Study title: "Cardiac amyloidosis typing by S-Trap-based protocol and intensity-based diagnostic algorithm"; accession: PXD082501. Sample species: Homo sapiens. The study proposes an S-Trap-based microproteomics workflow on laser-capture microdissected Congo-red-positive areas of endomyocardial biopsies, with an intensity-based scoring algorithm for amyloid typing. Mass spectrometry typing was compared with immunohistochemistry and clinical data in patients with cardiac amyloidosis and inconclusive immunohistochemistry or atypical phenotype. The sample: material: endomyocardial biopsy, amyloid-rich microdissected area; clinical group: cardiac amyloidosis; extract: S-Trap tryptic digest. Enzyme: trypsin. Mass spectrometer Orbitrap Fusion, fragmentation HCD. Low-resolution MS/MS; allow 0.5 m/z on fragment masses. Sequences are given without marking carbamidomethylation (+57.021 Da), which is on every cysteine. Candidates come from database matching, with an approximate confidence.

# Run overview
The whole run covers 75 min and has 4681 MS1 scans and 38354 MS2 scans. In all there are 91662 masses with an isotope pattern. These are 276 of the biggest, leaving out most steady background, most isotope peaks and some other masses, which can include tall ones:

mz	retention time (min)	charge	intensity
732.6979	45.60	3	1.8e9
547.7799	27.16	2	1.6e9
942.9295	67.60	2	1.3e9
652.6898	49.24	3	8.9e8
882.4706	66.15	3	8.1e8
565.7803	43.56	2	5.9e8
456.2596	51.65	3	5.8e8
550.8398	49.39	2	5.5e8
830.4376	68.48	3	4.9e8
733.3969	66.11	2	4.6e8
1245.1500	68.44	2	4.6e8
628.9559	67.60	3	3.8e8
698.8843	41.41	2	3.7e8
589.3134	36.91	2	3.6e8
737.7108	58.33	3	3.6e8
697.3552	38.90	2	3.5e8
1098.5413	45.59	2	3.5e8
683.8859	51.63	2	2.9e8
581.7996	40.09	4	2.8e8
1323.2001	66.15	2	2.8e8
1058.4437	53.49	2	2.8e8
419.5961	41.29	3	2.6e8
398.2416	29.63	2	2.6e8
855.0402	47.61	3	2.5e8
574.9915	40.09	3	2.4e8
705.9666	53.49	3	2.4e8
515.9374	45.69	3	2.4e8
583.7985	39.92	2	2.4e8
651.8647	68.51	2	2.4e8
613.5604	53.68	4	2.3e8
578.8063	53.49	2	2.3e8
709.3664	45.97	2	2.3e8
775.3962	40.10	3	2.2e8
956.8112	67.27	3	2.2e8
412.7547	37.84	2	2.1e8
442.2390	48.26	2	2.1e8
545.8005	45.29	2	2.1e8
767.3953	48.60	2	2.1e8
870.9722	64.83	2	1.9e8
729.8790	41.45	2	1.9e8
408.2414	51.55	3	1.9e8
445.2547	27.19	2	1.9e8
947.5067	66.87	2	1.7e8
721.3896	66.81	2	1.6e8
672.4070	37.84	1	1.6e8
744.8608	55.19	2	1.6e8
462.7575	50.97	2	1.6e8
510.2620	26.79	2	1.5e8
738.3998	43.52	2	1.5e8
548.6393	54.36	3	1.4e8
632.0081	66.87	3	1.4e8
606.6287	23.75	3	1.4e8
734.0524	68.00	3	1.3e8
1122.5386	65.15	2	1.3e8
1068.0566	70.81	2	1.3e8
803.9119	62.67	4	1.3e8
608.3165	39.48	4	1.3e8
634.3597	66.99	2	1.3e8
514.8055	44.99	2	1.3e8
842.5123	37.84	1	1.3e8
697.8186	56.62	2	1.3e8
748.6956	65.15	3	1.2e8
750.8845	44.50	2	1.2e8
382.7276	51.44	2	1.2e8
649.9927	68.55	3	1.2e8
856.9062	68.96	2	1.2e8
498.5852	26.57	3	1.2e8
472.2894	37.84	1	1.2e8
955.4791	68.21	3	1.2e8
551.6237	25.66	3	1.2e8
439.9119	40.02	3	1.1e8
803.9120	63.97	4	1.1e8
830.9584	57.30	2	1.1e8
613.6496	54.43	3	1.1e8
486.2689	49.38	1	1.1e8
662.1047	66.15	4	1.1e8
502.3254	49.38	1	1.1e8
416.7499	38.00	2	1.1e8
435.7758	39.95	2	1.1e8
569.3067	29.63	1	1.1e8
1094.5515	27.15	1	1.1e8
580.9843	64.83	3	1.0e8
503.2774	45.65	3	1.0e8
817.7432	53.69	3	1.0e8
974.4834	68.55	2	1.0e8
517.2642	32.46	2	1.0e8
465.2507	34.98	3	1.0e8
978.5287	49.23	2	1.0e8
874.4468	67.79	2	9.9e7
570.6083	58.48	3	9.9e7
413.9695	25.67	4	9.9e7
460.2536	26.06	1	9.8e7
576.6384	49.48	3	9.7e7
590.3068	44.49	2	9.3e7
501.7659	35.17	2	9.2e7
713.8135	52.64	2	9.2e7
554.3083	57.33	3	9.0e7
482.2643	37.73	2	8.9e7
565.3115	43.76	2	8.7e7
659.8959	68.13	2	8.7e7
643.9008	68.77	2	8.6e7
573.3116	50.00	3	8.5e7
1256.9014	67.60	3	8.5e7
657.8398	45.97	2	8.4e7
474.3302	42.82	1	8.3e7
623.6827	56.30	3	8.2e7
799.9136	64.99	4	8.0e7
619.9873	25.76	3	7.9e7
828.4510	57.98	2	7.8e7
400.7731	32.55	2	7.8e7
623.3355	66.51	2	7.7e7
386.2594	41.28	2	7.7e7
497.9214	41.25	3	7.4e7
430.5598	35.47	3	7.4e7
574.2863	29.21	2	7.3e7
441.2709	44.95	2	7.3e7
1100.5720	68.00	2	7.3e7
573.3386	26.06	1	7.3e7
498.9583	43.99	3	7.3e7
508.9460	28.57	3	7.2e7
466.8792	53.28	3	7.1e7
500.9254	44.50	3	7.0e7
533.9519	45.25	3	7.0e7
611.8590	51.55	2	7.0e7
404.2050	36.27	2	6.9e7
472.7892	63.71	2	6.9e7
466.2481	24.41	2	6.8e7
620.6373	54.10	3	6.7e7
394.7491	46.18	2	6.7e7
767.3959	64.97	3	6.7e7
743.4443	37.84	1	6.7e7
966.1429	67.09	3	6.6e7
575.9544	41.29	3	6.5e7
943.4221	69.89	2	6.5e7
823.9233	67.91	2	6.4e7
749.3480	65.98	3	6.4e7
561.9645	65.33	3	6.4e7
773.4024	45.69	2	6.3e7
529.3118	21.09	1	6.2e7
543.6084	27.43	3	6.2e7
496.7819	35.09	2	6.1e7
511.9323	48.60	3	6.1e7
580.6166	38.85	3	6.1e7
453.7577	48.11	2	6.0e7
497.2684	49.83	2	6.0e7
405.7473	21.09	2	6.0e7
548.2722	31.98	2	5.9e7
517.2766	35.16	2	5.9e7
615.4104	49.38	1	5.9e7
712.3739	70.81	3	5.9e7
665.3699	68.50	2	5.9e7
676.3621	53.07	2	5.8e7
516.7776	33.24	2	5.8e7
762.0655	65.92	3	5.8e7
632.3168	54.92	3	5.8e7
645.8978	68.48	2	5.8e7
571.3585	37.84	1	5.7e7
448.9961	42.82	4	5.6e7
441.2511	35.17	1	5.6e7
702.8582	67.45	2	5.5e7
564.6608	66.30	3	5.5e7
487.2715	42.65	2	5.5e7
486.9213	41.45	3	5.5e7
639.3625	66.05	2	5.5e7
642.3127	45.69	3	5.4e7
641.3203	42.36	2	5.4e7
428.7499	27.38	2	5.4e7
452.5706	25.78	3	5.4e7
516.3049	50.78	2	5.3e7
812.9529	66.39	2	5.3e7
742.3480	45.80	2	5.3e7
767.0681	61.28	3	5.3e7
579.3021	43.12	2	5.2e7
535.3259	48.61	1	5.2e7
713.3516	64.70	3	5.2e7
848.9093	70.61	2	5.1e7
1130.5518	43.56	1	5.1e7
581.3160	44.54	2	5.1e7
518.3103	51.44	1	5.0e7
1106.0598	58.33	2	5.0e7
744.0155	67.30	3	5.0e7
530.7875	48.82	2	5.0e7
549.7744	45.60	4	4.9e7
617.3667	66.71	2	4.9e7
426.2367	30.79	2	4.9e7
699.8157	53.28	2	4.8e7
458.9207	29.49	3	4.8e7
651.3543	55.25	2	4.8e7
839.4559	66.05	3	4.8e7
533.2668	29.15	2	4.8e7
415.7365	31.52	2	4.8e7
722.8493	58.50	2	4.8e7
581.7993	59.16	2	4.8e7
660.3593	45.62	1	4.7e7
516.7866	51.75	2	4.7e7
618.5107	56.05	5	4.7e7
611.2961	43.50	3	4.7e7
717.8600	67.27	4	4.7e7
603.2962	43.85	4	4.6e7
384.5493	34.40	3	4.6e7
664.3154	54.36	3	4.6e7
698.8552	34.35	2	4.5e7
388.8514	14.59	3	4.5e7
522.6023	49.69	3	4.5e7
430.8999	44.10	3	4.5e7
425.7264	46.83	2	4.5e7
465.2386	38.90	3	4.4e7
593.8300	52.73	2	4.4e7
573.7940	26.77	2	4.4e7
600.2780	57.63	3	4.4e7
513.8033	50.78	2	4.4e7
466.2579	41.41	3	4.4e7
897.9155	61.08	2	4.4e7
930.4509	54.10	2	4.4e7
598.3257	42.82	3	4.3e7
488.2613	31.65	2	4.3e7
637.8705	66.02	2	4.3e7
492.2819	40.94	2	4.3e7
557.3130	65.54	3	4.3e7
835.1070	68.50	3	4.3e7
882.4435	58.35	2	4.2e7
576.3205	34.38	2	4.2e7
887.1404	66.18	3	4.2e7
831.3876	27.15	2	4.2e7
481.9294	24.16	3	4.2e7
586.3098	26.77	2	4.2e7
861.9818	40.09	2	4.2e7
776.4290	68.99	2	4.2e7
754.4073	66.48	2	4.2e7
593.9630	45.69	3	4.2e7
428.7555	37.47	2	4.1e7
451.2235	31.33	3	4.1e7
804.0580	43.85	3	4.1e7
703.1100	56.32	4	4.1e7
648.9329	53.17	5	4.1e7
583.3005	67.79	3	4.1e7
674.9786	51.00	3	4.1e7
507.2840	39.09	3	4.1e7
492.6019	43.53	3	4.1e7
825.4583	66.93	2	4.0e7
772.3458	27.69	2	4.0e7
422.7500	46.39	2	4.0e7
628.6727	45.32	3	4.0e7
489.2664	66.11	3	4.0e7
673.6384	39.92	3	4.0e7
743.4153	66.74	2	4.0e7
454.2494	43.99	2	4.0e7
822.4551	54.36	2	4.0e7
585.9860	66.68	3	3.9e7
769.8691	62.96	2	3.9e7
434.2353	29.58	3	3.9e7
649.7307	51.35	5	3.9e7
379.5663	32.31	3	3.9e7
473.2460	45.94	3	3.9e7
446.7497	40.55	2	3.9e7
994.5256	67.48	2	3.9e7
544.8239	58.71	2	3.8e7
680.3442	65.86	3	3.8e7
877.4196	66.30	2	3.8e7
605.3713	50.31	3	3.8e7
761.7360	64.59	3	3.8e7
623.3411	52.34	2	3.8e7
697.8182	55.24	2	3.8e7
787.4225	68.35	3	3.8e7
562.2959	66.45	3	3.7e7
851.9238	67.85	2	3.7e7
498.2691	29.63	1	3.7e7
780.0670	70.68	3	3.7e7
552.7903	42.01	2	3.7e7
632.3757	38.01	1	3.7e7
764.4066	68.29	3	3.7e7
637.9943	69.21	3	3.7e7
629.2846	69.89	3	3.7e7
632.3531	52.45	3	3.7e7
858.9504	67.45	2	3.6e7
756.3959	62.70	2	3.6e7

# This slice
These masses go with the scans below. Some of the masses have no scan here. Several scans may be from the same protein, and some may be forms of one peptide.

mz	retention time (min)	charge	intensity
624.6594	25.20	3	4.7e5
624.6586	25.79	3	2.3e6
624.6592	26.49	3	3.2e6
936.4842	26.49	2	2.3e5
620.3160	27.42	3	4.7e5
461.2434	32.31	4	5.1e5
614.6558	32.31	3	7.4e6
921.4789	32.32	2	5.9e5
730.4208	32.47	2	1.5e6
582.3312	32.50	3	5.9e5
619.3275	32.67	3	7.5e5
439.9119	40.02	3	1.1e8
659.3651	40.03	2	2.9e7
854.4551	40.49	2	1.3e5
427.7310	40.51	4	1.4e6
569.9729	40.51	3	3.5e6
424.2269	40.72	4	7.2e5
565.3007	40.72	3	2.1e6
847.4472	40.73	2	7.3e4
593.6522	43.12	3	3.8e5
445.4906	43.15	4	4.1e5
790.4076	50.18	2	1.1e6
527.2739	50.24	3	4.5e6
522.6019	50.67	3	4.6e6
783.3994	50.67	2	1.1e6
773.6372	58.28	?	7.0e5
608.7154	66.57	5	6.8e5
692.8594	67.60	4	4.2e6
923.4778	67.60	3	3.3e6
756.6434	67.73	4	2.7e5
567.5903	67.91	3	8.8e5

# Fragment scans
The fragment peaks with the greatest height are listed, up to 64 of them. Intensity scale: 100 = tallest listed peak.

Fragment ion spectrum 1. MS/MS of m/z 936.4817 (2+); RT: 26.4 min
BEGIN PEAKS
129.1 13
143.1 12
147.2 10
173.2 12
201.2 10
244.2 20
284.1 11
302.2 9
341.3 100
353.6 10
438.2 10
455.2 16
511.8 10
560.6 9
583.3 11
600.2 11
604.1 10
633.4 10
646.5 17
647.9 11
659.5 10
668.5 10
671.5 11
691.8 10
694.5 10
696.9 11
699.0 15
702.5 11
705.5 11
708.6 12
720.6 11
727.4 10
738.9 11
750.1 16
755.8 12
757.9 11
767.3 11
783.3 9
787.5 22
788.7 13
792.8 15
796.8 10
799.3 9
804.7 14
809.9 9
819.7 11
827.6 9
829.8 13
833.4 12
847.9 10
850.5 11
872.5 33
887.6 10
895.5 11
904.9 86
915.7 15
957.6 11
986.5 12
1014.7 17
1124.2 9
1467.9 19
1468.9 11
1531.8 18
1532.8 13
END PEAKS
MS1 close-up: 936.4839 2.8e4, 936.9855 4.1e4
Leading candidate: TVTVK[Methyl]EDQVM[Oxidation]QQNPPK
Conf.: possible
Next best: TVTVKED[Methyl]QVM[Oxidation]QQNPPK, unlikely; TVTVKE[Methyl]DQVM[Oxidation]QQNPPK, unlikely
The fragments leave the site open.
Protein: Myosin-7 (MYH7, P12883)
Annotation (first sequence): 147.2 is y1+, 244.2 is y2+, 341.3 is y3+, 455.2 is y4+, 583.3 is y5+, 957.6 is y8+, 201.2 is b2+, 302.2 is b3+, 787.5 is b7+, 915.7 is b8+, 1014.7 is b9+, 1531.8 is b13+, 129.1 is y1-H2O+, 173.2 is a2+, 1532.8 is b13+ iso1

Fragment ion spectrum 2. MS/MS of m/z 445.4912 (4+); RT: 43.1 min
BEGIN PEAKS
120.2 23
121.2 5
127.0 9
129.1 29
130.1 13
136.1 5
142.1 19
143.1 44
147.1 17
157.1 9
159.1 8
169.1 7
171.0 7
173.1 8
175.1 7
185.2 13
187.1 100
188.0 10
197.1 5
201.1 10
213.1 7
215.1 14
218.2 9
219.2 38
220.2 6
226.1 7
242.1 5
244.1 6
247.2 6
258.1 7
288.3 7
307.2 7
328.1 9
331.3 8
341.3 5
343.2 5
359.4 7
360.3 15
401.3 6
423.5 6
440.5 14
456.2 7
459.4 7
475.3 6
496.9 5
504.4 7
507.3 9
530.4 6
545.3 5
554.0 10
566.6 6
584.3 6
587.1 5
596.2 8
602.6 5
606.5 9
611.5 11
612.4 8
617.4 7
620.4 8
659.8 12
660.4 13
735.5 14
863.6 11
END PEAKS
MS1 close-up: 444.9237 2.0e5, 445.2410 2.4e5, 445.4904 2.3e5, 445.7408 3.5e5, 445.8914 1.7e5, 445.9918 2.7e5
Leading candidate: DVFVPDDKQEFVK[Methyl]AK
Conf.: probable
Protein: Myosin-7 (MYH7, P12883)
Annotation: 147.1 is y1+, 218.2 is y2+, 360.3 is y3+, 459.4 is y4+, 606.5 is y5+, 735.5 is y6+, 863.6 is y7+, 554.0 is y9++, 611.5 is y10++, 659.8 is y11++, 440.5 is y11+++, 215.1 is b2+, 129.1 is y1-H2O+, 201.1 is y2-NH3+, 187.1 is a2+, 530.4 is a5+, 120.2 is imm. F

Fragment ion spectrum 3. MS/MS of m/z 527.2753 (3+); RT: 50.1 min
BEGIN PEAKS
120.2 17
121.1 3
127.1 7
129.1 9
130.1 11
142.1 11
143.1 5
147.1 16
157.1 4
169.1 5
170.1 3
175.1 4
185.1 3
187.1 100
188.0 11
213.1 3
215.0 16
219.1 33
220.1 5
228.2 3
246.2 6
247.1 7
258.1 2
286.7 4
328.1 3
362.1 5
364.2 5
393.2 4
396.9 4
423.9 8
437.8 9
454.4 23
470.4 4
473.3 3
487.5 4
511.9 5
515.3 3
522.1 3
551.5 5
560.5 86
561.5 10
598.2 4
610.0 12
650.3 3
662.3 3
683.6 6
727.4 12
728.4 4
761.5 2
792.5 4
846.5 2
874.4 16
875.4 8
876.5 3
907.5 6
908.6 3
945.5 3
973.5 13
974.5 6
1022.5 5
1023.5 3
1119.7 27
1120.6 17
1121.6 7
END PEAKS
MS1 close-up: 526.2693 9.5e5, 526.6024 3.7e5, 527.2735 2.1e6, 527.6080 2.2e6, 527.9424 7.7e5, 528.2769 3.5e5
Against scan 2, this peptide measures about 199.13 Da lighter. Recurring here: scan 2's b2+ and y1+. Shifted by that mass, divided by the ion's charge: that scan's y9++ to 454.4 (y7++ here), y10++ to 511.9 (y8++ here), y11++ to 560.5 (y9++ here).
Leading candidate: DVFVPDDK[Methyl]QEFVK
Conf.: probable
Protein: Myosin-7 (MYH7, P12883)
Annotation: 147.1 is y1+, 246.2 is y2+, 393.2 is y3+, 650.3 is y5+, 792.5 is y6+, 396.9 is y6++, 907.5 is y7+, 454.4 is y7++, 1022.5 is y8+, 511.9 is y8++, 1119.7 is y9+, 560.5 is y9++, 610.0 is y10++, 683.6 is y11++, 215.0 is b2+, 362.1 is b3+, 129.1 is y1-H2O+, 130.1 is y1-NH3+, 228.2 is y2-H2O+, 187.1 is a2+, 120.2 is imm. F, 908.6 is y7+ iso1, 1023.5 is y8+ iso1, 1120.6 is y9+ iso1

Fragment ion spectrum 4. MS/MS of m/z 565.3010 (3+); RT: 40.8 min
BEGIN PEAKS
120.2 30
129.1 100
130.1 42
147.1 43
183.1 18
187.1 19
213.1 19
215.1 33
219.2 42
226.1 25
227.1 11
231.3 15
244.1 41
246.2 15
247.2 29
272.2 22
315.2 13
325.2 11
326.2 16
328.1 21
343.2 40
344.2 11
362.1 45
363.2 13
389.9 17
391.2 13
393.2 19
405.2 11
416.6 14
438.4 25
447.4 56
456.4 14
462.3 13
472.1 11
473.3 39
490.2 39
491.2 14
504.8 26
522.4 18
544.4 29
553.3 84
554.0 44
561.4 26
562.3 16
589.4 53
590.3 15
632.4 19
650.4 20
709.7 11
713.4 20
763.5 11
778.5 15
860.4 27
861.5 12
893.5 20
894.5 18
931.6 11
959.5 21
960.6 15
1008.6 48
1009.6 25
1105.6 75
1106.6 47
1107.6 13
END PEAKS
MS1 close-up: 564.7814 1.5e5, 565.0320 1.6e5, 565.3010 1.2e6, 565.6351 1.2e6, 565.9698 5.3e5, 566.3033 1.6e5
Against scan 3, the neutral mass is about 114.08 Da heavier. Shared peaks include that scan's y1+, y2+, y3+ and y5+.
Leading candidate: KDVFVPDDKQEFVK
Conf.: confident
Protein: Myosin-7 (MYH7, P12883)
Annotation: 147.1 is y1+, 246.2 is y2+, 393.2 is y3+, 522.4 is y4+, 650.4 is y5+, 778.5 is y6+, 389.9 is y6++, 893.5 is y7+, 447.4 is y7++, 1008.6 is y8+, 504.8 is y8++, 1105.6 is y9+, 553.3 is y9++, 244.1 is b2+, 343.2 is b3+, 490.2 is b4+, 589.4 is b5+, 129.1 is y1-H2O+, 632.4 is y5-H2O+, 226.1 is b2-H2O+, 325.2 is b3-H2O+, 473.3 is b4-NH3+, 315.2 is a3+, 462.3 is a4+, 561.4 is a5+, 120.2 is imm. F, 491.2 is b4+ iso1, 590.3 is b5+ iso1, 1009.6 is y8+ iso1, 1106.6 is y9+ iso1

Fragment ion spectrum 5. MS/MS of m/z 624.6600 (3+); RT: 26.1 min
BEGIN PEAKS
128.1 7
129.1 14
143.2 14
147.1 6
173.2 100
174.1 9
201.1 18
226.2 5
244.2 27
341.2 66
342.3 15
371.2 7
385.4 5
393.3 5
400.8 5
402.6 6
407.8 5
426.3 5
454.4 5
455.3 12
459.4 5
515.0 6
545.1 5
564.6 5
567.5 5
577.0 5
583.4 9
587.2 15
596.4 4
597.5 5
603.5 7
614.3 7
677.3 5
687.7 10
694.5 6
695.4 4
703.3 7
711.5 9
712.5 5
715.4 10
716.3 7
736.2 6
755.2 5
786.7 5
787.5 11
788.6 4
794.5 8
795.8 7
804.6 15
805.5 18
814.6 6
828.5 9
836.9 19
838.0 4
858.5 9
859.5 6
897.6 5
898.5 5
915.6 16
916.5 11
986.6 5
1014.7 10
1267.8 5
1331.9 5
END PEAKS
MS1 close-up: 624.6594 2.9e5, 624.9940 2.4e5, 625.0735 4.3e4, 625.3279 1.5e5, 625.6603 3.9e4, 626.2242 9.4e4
Leading candidate: TVTVK[Methyl]EDQVM[Oxidation]QQNPPK
Conf.: likely
Next best: TVTVKED[Methyl]QVM[Oxidation]QQNPPK, unlikely; TVTVKE[Methyl]DQVM[Oxidation]QQNPPK, unlikely
The fragments leave the site open.
Protein: Myosin-7 (MYH7, P12883)
Annotation (first sequence): 147.1 is y1+, 244.2 is y2+, 341.2 is y3+, 455.3 is y4+, 583.4 is y5+, 711.5 is y6+, 858.5 is y7+, 836.9 is y14++, 201.1 is b2+, 787.5 is b7+, 915.6 is b8+, 1014.7 is b9+, 129.1 is y1-H2O+, 226.2 is y2-H2O+, 694.5 is y6-NH3+, 897.6 is b8-H2O+, 173.2 is a2+, 712.5 is y6+ iso1, 788.6 is b7+ iso1, 859.5 is y7+ iso1, 916.5 is b8+ iso1

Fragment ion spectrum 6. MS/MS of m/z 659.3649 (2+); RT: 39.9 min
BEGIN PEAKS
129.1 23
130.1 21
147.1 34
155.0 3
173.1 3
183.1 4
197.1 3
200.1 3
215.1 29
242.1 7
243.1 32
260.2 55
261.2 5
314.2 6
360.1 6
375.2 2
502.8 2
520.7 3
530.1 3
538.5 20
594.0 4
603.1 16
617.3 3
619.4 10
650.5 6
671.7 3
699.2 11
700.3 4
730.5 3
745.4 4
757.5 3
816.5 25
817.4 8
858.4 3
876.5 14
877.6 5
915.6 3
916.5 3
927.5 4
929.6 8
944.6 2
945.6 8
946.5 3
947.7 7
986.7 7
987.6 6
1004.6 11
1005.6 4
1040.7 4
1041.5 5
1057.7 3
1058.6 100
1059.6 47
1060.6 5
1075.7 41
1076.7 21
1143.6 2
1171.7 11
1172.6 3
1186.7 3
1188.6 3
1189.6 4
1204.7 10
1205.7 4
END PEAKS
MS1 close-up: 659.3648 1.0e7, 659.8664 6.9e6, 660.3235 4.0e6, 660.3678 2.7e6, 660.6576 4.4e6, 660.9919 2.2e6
Leading candidate: LEAQTRPFDLK
Conf.: confident
Protein: Myosin-7 (MYH7, P12883)
Annotation: 147.1 is y1+, 260.2 is y2+, 375.2 is y3+, 619.4 is y5+, 876.5 is y7+, 1004.6 is y8+, 502.8 is y8++, 1075.7 is y9+, 538.5 is y9++, 1204.7 is y10+, 603.1 is y10++, 243.1 is b2+, 314.2 is b3+, 1058.6 is b9+, 1171.7 is b10+, 129.1 is y1-H2O+, 242.1 is y2-H2O+, 757.5 is y6-H2O+, 1057.7 is y9-H2O+, 1186.7 is y10-H2O+, 1040.7 is b9-H2O+, 1041.5 is b9-NH3+, 215.1 is a2+, 915.6 is a8+, 1143.6 is a10+, 650.5 is precursor-H2O++, 877.6 is y7+ iso1, 1005.6 is y8+ iso1, 1059.6 is b9+ iso1, 1076.7 is y9+ iso1, 1172.6 is b10+ iso1, 1205.7 is y10+ iso1

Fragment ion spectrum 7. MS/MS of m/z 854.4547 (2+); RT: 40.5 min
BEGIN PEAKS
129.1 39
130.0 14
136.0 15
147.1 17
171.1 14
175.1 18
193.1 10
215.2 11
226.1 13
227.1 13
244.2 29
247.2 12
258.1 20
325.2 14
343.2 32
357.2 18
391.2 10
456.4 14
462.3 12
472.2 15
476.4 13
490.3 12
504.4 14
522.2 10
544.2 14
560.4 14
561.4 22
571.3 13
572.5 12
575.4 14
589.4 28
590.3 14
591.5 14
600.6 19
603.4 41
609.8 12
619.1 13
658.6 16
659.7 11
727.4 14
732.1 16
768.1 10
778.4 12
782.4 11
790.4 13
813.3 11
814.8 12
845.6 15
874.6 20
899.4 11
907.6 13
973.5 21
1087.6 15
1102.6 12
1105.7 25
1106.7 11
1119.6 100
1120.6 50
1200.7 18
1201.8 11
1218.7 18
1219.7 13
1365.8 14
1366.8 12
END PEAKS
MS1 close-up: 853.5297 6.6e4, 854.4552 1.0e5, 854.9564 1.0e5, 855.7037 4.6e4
Leading candidate: none found

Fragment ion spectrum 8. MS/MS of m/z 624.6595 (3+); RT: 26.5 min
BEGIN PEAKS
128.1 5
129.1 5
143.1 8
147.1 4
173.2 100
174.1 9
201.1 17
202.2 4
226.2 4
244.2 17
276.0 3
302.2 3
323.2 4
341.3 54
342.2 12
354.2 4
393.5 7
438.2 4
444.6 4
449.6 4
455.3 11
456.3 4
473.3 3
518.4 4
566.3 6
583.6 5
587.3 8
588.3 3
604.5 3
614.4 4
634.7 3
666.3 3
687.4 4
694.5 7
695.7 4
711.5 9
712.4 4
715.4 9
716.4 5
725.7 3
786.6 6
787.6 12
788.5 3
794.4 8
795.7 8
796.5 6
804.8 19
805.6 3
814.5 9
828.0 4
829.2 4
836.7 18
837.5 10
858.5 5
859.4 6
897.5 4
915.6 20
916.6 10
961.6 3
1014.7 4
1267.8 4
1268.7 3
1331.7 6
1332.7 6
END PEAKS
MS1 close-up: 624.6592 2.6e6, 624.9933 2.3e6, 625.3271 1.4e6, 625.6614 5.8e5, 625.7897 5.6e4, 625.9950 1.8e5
Leading candidate: TVTVK[Methyl]EDQVM[Oxidation]QQNPPK
Conf.: likely
Next best: TVTVKED[Methyl]QVM[Oxidation]QQNPPK, unlikely; TVTVKE[Methyl]DQVM[Oxidation]QQNPPK, unlikely
The fragments leave the site open.
Protein: Myosin-7 (MYH7, P12883)
Annotation (first sequence): 147.1 is y1+, 244.2 is y2+, 341.3 is y3+, 455.3 is y4+, 583.6 is y5+, 711.5 is y6+, 858.5 is y7+, 836.7 is y14++, 201.1 is b2+, 302.2 is b3+, 787.6 is b7+, 915.6 is b8+, 1014.7 is b9+, 129.1 is y1-H2O+, 226.2 is y2-H2O+, 323.2 is y3-H2O+, 694.5 is y6-NH3+, 897.5 is b8-H2O+, 173.2 is a2+, 456.3 is y4+ iso1, 712.4 is y6+ iso1, 788.5 is b7+ iso1, 916.6 is b8+ iso1

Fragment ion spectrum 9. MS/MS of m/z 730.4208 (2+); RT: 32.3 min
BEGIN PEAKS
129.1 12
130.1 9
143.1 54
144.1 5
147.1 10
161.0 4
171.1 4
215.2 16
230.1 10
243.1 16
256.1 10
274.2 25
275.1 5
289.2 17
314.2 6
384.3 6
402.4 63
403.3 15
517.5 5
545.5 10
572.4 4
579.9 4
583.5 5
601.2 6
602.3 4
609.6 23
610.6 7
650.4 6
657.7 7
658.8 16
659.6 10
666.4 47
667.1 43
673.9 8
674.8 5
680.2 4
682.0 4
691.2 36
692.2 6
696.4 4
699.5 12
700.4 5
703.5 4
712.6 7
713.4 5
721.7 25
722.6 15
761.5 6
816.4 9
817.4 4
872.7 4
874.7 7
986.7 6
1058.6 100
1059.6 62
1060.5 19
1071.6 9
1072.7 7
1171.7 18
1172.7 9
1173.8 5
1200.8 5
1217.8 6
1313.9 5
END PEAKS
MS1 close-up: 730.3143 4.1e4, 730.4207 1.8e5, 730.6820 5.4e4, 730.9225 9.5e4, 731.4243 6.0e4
Relative to scan 6, the neutral mass is about 142.11 Da heavier. Recurring here: that scan's b2+, b3+, b9+, b10+ and y1+. Moved by the same mass, divided by the ion's charge: scan 6's y2+ to 402.4 (y3+ here), y3+ to 517.5 (y4+ here), y5+ to 761.5 (y6+ here), y9+ to 1217.8 (y10+ here), y9++ to 609.6 (y10++ here).
Leading candidate: LEAQTRPFDLK[Methyl]K
Conf.: likely
Next best: LEAQTRPFDLKK[Methyl], unlikely
The fragments leave the site open.
Protein: Myosin-7 (MYH7, P12883)
Annotation (first sequence): 147.1 is y1+, 289.2 is y2+, 402.4 is y3+, 517.5 is y4+, 761.5 is y6+, 1217.8 is y10+, 609.6 is y10++, 673.9 is y11++, 243.1 is b2+, 314.2 is b3+, 699.5 is b6+, 1058.6 is b9+, 1171.7 is b10+, 1313.9 is b11+, 129.1 is y1-H2O+, 384.3 is y3-H2O+, 1200.8 is y10-NH3+, 215.2 is a2+, 721.7 is precursor-H2O++, 403.3 is y3+ iso1, 700.4 is b6+ iso1, 1059.6 is b9+ iso1, 1172.7 is b10+ iso1

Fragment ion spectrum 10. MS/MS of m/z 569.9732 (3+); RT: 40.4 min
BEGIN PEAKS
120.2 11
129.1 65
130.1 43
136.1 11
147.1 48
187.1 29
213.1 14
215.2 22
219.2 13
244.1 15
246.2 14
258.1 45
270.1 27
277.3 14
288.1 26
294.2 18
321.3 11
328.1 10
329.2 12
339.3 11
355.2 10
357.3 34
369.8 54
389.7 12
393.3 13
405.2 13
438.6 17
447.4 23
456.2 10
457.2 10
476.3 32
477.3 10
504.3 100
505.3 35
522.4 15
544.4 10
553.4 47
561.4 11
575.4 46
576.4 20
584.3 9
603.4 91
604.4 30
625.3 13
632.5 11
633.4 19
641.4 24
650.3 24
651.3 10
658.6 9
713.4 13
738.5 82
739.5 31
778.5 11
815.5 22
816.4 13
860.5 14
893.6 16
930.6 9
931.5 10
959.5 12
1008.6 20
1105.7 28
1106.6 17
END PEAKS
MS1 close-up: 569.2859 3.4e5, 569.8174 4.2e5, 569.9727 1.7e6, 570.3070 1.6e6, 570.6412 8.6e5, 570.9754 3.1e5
Leading candidate: not identified

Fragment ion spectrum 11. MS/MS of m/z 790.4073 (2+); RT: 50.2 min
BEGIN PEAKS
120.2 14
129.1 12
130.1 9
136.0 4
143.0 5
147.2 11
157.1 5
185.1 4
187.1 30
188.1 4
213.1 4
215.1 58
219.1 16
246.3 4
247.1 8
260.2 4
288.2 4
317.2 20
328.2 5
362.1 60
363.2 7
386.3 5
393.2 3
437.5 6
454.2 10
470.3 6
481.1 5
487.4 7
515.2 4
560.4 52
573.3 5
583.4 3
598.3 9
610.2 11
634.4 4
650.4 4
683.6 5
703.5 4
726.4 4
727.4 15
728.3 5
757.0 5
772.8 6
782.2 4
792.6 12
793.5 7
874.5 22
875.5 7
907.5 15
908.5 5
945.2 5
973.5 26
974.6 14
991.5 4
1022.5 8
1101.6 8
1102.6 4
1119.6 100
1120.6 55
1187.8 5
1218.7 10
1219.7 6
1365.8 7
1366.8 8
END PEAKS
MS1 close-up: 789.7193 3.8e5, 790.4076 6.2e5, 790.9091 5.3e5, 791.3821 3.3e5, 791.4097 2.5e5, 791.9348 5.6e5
The same neutral mass as scan 3, in a different charge state and at about the same time. Shared peaks include scan 3's y6+, y7+, y7++, y8+, y9+, y9++, y10++ and y11++.
Leading candidate: DVFVPDDK[Methyl]QEFVK
Conf.: probable
Protein: Myosin-7 (MYH7, P12883)
Annotation: 147.2 is y1+, 246.3 is y2+, 393.2 is y3+, 650.4 is y5+, 792.6 is y6+, 907.5 is y7+, 454.2 is y7++, 1022.5 is y8+, 1119.6 is y9+, 560.4 is y9++, 1218.7 is y10+, 610.2 is y10++, 1365.8 is y11+, 683.6 is y11++, 215.1 is b2+, 362.1 is b3+, 129.1 is y1-H2O+, 1101.6 is y9-H2O+, 187.1 is a2+, 120.2 is imm. F, 363.2 is b3+ iso1, 793.5 is y6+ iso1, 908.5 is y7+ iso1, 1120.6 is y9+ iso1, 1219.7 is y10+ iso1

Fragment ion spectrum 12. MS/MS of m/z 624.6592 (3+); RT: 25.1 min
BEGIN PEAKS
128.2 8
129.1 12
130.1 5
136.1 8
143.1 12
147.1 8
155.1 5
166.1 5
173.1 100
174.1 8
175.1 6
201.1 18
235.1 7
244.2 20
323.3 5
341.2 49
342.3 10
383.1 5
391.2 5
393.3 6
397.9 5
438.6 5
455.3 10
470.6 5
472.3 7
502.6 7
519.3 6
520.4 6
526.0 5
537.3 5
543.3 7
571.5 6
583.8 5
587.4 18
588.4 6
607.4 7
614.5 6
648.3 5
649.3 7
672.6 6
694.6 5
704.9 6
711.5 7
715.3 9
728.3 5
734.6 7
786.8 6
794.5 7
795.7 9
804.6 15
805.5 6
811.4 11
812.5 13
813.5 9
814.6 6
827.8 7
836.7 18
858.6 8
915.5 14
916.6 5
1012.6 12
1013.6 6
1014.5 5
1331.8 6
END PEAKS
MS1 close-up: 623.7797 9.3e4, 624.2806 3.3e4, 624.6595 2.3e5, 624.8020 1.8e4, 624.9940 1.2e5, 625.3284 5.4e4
Leading candidate: TVTVK[Methyl]EDQVM[Oxidation]QQNPPK
Conf.: likely
Next best: TVTVKE[Methyl]DQVM[Oxidation]QQNPPK, unlikely; TVTVKED[Methyl]QVM[Oxidation]QQNPPK, unlikely
The fragments leave the site open.
Protein: Myosin-7 (MYH7, P12883)
Annotation (first sequence): 147.1 is y1+, 244.2 is y2+, 341.2 is y3+, 455.3 is y4+, 711.5 is y6+, 858.6 is y7+, 836.7 is y14++, 201.1 is b2+, 672.6 is b6+, 915.5 is b8+, 129.1 is y1-H2O+, 323.3 is y3-H2O+, 173.1 is a2+, 916.6 is b8+ iso1

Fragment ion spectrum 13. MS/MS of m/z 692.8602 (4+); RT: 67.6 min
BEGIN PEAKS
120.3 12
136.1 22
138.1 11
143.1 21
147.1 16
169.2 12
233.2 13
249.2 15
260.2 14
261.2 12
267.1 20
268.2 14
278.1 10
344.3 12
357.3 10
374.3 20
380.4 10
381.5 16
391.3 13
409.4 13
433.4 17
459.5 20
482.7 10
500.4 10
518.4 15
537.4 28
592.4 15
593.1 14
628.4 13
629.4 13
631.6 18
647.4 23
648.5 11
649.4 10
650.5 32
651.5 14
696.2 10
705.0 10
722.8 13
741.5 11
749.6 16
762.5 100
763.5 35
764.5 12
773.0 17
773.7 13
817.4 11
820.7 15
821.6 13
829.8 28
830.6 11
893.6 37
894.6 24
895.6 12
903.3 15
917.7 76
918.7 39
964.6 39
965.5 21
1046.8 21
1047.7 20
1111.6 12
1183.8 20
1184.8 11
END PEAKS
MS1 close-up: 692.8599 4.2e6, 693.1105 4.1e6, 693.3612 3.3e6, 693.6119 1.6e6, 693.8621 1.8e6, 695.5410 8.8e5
Leading candidate: unidentified

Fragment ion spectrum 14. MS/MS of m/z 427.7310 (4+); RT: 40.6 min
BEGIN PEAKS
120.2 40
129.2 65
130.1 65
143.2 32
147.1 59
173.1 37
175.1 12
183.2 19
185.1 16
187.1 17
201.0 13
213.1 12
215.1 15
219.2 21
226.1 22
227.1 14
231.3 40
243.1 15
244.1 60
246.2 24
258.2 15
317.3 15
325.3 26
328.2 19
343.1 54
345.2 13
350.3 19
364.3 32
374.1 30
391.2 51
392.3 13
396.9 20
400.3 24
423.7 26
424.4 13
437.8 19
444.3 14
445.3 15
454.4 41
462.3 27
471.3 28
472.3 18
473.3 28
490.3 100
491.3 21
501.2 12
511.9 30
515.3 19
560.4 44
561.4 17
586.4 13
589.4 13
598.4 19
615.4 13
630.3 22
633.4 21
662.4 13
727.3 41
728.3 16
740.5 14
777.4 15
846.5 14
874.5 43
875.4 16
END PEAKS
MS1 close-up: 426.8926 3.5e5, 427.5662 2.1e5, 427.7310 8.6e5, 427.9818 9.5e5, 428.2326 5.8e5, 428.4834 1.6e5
Compared with scan 4, the neutral mass is about 14.01 Da heavier. Shared peaks include scan 4's b2+, b3+, b4+, b5+, y1+ and y2+. Shifted by that mass, divided by the ion's charge: that scan's y6++ to 396.9, y7++ to 454.4, y8++ to 511.9, y9++ to 560.4.
Leading candidate: KDVFVPDDK[Methyl]QEFVK
Conf.: likely
Next best: KDVFVPDDKQE[Methyl]FVK, unlikely; KDVFVPDD[Methyl]KQEFVK, unlikely
The fragments leave the site open.
Protein: Myosin-7 (MYH7, P12883)
Annotation (first sequence): 147.1 is y1+, 246.2 is y2+, 396.9 is y6++, 454.4 is y7++, 511.9 is y8++, 560.4 is y9++, 244.1 is b2+, 343.1 is b3+, 490.3 is b4+, 589.4 is b5+, 129.2 is y1-H2O+, 633.4 is y5-NH3+, 226.1 is b2-H2O+, 473.3 is b4-NH3+, 462.3 is a4+, 120.2 is imm. F, 491.3 is b4+ iso1

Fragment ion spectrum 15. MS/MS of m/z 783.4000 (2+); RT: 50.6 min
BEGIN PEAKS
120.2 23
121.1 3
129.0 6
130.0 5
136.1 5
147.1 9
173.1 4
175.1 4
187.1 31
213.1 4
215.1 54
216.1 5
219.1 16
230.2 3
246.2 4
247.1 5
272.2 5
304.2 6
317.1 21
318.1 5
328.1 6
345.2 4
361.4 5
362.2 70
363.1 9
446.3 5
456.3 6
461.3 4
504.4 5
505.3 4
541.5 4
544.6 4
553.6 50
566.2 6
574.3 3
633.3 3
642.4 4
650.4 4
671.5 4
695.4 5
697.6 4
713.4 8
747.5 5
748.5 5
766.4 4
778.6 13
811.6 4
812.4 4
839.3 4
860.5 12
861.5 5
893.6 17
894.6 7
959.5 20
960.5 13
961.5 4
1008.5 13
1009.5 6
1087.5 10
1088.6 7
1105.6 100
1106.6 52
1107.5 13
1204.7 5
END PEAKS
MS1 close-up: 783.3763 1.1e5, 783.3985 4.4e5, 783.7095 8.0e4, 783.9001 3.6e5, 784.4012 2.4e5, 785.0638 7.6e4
Relative to scan 11, this peptide measures about 14.01 Da lighter. Shared peaks include that scan's b2+, b3+, y1+, y2+ and y5+. Shifted by that mass, divided by the ion's charge: that scan's y6+ to 778.6, y7+ to 893.6, y8+ to 1008.5, y9+ to 1105.6, y9++ to 553.6.
Leading candidate: DVFVPDDKQEFVK
Conf.: confident
Protein: Myosin-7 (MYH7, P12883)
Annotation: 147.1 is y1+, 246.2 is y2+, 650.4 is y5+, 778.6 is y6+, 893.6 is y7+, 1008.5 is y8+, 1105.6 is y9+, 553.6 is y9++, 1204.7 is y10+, 215.1 is b2+, 362.2 is b3+, 461.3 is b4+, 129.0 is y1-H2O+, 504.4 is y4-H2O+, 633.3 is y5-NH3+, 1087.5 is y9-H2O+, 345.2 is b3-NH3+, 187.1 is a2+, 120.2 is imm. F, 363.1 is b3+ iso1, 894.6 is y7+ iso1, 1009.5 is y8+ iso1, 1106.6 is y9+ iso1

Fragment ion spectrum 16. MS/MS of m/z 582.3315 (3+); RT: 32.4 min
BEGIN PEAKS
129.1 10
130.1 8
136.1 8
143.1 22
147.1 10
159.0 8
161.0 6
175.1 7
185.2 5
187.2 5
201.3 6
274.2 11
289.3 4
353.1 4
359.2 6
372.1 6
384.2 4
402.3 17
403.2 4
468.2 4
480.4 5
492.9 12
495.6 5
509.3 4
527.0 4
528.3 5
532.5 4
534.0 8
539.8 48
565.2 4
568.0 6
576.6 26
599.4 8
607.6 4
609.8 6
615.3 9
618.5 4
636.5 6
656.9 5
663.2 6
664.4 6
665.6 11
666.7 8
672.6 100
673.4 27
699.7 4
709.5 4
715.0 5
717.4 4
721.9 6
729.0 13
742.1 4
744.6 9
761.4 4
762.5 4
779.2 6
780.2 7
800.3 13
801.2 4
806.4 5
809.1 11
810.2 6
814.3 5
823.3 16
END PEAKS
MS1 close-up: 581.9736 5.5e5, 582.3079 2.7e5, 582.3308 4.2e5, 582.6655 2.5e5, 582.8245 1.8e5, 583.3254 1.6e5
Leading candidate: ERLEAQTRPFDLK[Methyl]K
Conf.: likely
Next best: ERLEAQTRPFDLKK[Methyl], unlikely
The fragments leave the site open.
Protein: Myosin-7 (MYH7, P12883)
Annotation (first sequence): 147.1 is y1+, 289.3 is y2+, 402.3 is y3+, 664.4 is y5+, 761.4 is y6+, 539.8 is y13+++, 528.3 is b4+, 599.4 is b5+, 492.9 is b8++, 672.6 is b11++, 729.0 is b12++, 129.1 is y1-H2O+, 744.6 is y6-NH3+, 800.3 is b13++ or y13-NH3++, 576.6 is precursor-H2O+++, 403.2 is y3+ iso1

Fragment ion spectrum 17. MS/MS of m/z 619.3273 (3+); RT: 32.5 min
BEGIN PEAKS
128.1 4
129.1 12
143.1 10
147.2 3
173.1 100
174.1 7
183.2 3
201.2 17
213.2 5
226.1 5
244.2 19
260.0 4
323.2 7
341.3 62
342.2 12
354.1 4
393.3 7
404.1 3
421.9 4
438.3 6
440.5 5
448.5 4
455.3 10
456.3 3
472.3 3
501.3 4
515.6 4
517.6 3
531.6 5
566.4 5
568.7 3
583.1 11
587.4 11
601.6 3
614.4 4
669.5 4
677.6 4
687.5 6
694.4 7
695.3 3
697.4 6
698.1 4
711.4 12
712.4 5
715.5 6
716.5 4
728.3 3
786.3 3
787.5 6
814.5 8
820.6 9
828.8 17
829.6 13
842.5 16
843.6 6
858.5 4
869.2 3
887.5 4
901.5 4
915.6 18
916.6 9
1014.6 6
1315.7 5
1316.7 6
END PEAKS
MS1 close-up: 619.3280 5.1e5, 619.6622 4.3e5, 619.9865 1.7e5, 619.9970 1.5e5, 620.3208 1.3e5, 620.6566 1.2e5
Leading candidate: TVTVK[Methyl]EDQVMQQNPPK
Conf.: likely
Next best: TVTVKED[Methyl]QVMQQNPPK, unlikely; TVTVKE[Methyl]DQVMQQNPPK, unlikely
The fragments leave the site open.
Protein: Myosin-7 (MYH7, P12883)
Annotation (first sequence): 147.2 is y1+, 244.2 is y2+, 341.3 is y3+, 455.3 is y4+, 711.4 is y6+, 842.5 is y7+, 421.9 is y7++, 728.3 is y12++, 828.8 is y14++, 201.2 is b2+, 787.5 is b7+, 915.6 is b8+, 1014.6 is b9+, 129.1 is y1-H2O+, 226.1 is y2-H2O+, 438.3 is y4-NH3+, 694.4 is y6-NH3+, 183.2 is b2-H2O+, 173.1 is a2+, 456.3 is y4+ iso1, 695.3 is y6-NH3+ iso1, 712.4 is y6+ iso1, 843.6 is y7+ iso1, 916.6 is b8+ iso1

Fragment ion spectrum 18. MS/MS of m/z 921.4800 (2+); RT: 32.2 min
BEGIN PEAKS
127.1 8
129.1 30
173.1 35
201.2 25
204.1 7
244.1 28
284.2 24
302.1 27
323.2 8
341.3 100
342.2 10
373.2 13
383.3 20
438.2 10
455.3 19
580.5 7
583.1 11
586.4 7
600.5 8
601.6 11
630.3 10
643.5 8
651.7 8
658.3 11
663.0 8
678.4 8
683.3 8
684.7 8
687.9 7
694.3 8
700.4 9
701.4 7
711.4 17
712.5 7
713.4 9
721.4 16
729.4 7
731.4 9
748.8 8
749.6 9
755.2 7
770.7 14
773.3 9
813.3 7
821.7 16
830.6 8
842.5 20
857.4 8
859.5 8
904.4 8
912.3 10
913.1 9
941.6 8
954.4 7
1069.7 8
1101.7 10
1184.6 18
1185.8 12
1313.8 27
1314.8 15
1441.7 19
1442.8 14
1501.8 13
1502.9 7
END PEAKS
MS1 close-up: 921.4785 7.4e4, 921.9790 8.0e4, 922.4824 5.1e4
Leading candidate: TVTVKEDQVMQQNPPK
Conf.: confident
Protein: Myosin-7 (MYH7, P12883)
Annotation: 244.1 is y2+, 341.3 is y3+, 455.3 is y4+, 711.4 is y6+, 842.5 is y7+, 941.6 is y8+, 1069.7 is y9+, 1184.6 is y10+, 1313.8 is y11+, 1441.7 is y12+, 721.4 is y12++, 821.7 is y14++, 201.2 is b2+, 302.1 is b3+, 658.3 is b6+, 1501.8 is b13+, 129.1 is y1-H2O+, 323.2 is y3-H2O+, 438.2 is y4-NH3+, 284.2 is b3-H2O+, 383.3 is b4-H2O+, 173.1 is a2+, 373.2 is a4+, 630.3 is b11++ or a6+, 694.3 is y6-NH3+ or b12++, 712.5 is y6+ iso1, 1314.8 is y11+ iso1, 1442.8 is y12+ iso1, 1502.9 is b13+ iso1

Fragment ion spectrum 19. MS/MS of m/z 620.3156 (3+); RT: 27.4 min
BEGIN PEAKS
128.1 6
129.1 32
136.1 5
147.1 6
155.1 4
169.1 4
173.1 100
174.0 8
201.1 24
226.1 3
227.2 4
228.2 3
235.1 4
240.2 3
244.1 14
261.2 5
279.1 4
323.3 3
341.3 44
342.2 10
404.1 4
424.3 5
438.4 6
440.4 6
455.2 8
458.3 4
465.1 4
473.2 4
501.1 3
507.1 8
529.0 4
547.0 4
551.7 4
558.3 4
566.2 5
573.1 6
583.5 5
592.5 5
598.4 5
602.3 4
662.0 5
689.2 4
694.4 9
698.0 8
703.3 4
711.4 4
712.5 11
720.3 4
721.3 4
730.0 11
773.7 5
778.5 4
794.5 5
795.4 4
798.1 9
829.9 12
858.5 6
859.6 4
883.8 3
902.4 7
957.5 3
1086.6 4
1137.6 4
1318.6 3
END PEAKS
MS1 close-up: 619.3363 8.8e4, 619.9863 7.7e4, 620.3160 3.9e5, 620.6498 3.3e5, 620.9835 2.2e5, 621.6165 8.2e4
Against scan 18, this peptide measures about 16.98 Da heavier. Recurring here: that scan's b2+, y2+, y3+, y4+ and y6+. Moved by the same mass, divided by the ion's charge: that scan's y9+ to 1086.6, y12++ to 730.0, y14++ to 829.9.
Leading candidate: TVTVKEDQ[Deamidated]VM[Oxidation]QQNPPK
Conf.: probable
Protein: Myosin-7 (MYH7, P12883)
Annotation: 147.1 is y1+, 244.1 is y2+, 341.3 is y3+, 455.2 is y4+, 583.5 is y5+, 711.4 is y6+, 858.5 is y7+, 957.5 is y8+, 1086.6 is y9+, 730.0 is y12++, 829.9 is y14++, 201.1 is b2+, 902.4 is b8+, 129.1 is y1-H2O+, 226.1 is y2-H2O+, 173.1 is a2+, 859.6 is y7+ iso1

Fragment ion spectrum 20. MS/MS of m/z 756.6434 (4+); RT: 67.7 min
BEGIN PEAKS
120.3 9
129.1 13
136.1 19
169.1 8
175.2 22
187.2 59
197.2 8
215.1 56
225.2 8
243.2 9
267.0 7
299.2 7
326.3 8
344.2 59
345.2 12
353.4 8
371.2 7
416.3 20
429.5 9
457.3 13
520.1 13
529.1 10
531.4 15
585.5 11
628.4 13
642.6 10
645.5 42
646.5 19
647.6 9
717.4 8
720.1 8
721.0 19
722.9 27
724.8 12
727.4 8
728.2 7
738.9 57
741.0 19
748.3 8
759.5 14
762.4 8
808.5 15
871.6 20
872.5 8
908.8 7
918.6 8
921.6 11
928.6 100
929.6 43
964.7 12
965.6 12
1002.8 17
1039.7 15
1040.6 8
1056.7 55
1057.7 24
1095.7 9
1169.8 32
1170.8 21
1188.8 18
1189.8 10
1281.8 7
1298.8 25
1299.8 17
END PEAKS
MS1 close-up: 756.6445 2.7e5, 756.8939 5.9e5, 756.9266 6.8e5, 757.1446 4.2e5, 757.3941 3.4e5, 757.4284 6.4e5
Leading candidate: no peptide assigned

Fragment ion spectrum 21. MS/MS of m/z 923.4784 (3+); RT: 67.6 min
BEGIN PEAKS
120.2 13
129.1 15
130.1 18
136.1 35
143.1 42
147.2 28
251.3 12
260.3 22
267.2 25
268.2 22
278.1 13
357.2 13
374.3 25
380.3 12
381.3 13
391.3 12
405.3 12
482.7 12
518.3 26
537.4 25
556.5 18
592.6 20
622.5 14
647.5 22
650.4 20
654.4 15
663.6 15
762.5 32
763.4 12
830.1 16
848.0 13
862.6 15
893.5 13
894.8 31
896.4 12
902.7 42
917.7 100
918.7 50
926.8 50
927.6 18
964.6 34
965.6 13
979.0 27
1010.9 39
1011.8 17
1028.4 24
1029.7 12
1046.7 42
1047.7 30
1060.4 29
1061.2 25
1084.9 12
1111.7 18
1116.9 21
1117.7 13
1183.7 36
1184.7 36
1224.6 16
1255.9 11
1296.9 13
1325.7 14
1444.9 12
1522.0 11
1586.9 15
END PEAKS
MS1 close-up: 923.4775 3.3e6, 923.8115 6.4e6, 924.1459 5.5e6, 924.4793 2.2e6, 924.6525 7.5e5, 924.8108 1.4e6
Leading candidate: unknown

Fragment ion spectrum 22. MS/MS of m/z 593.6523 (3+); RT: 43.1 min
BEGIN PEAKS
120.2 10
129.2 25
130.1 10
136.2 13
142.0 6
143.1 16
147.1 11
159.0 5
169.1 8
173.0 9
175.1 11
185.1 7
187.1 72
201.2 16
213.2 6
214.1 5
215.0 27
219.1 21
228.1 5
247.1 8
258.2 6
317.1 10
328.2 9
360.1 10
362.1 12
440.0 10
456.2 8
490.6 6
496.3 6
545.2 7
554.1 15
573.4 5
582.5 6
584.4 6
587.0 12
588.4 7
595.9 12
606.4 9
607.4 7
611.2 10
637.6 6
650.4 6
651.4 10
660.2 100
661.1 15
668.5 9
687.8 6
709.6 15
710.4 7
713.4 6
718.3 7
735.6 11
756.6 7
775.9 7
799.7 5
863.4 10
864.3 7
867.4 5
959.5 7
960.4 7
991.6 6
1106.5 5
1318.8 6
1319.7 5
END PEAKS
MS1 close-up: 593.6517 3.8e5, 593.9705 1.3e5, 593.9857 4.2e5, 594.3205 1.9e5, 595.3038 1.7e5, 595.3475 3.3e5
The same neutral mass as scan 2, in a different charge state and at about the same time. Shared peaks include scan 2's b2+, y1+, y3+, y5+, y7+, y9++, y10++ and y11++.
Leading candidate: DVFVPDDKQEFVK[Methyl]AK
Conf.: probable
Protein: Myosin-7 (MYH7, P12883)
Annotation: 147.1 is y1+, 360.1 is y3+, 606.4 is y5+, 863.4 is y7+, 991.6 is y8+, 496.3 is y8++, 1106.5 is y9+, 554.1 is y9++, 611.2 is y10++, 1318.8 is y11+, 660.2 is y11++, 709.6 is y12++, 215.0 is b2+, 362.1 is b3+, 710.4 is b12++, 201.2 is y2-NH3+, 588.4 is y5-H2O+, 718.3 is y6-NH3+, 187.1 is a2+, 120.2 is imm. F, 864.3 is y7+ iso1, 1319.7 is y11+ iso1

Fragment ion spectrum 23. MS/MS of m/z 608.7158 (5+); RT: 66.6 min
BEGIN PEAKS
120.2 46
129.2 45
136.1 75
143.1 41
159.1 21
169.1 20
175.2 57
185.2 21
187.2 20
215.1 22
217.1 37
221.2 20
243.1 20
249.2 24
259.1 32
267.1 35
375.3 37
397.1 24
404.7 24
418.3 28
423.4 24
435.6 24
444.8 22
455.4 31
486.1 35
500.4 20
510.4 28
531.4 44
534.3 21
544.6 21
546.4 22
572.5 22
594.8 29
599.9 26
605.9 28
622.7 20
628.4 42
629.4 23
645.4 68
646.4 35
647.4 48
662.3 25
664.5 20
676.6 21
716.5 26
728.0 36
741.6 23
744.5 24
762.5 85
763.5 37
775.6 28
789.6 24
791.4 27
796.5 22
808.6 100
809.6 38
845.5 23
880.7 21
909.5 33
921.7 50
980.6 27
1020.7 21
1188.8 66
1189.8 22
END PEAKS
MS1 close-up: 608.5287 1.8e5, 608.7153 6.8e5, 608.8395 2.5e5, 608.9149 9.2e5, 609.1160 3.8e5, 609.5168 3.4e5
Leading candidate: none found

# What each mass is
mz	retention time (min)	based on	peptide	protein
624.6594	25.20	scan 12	TVTVK[Methyl]EDQVM[Oxidation]QQNPPK (site uncertain)	MYH7
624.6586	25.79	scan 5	TVTVK[Methyl]EDQVM[Oxidation]QQNPPK (site uncertain)	MYH7
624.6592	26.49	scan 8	TVTVK[Methyl]EDQVM[Oxidation]QQNPPK (site uncertain)	MYH7
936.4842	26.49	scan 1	TVTVK[Methyl]EDQVM[Oxidation]QQNPPK (site uncertain)	MYH7
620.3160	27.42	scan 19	TVTVKEDQ[Deamidated]VM[Oxidation]QQNPPK	MYH7
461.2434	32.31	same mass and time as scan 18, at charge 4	TVTVKEDQVMQQNPPK	MYH7
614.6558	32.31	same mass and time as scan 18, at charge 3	TVTVKEDQVMQQNPPK	MYH7
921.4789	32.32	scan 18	TVTVKEDQVMQQNPPK	MYH7
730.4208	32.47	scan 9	LEAQTRPFDLK[Methyl]K (site uncertain)	MYH7
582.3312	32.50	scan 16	ERLEAQTRPFDLK[Methyl]K (site uncertain)	MYH7
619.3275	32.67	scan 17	TVTVK[Methyl]EDQVMQQNPPK (site uncertain)	MYH7
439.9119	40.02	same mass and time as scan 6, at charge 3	LEAQTRPFDLK	MYH7
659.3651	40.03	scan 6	LEAQTRPFDLK	MYH7
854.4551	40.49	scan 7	unknown	-
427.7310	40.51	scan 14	KDVFVPDDK[Methyl]QEFVK (site uncertain)	MYH7
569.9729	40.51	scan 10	unknown	-
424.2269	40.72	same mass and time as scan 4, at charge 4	KDVFVPDDKQEFVK	MYH7
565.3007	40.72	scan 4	KDVFVPDDKQEFVK	MYH7
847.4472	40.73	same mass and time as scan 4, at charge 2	KDVFVPDDKQEFVK	MYH7
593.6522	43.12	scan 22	DVFVPDDKQEFVK[Methyl]AK	MYH7
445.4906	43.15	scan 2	DVFVPDDKQEFVK[Methyl]AK	MYH7
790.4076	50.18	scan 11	DVFVPDDK[Methyl]QEFVK	MYH7
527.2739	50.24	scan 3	DVFVPDDK[Methyl]QEFVK	MYH7
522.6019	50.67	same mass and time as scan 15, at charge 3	DVFVPDDKQEFVK	MYH7
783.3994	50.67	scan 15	DVFVPDDKQEFVK	MYH7
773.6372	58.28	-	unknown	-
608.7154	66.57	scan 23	unknown	-
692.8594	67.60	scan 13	unknown	-
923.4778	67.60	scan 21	unknown	-
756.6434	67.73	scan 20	unknown	-
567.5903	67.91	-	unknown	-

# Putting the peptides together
- Scans 1, 2, 3, 4, 5, 6, 8, 9, 11, 12, 14, 15, 16, 17, 18, 19 and 22: 7 peptides of Myosin-7 (MYH7, P12883). These scans cover residues 22-50 and 68-83 of its 1935 residues.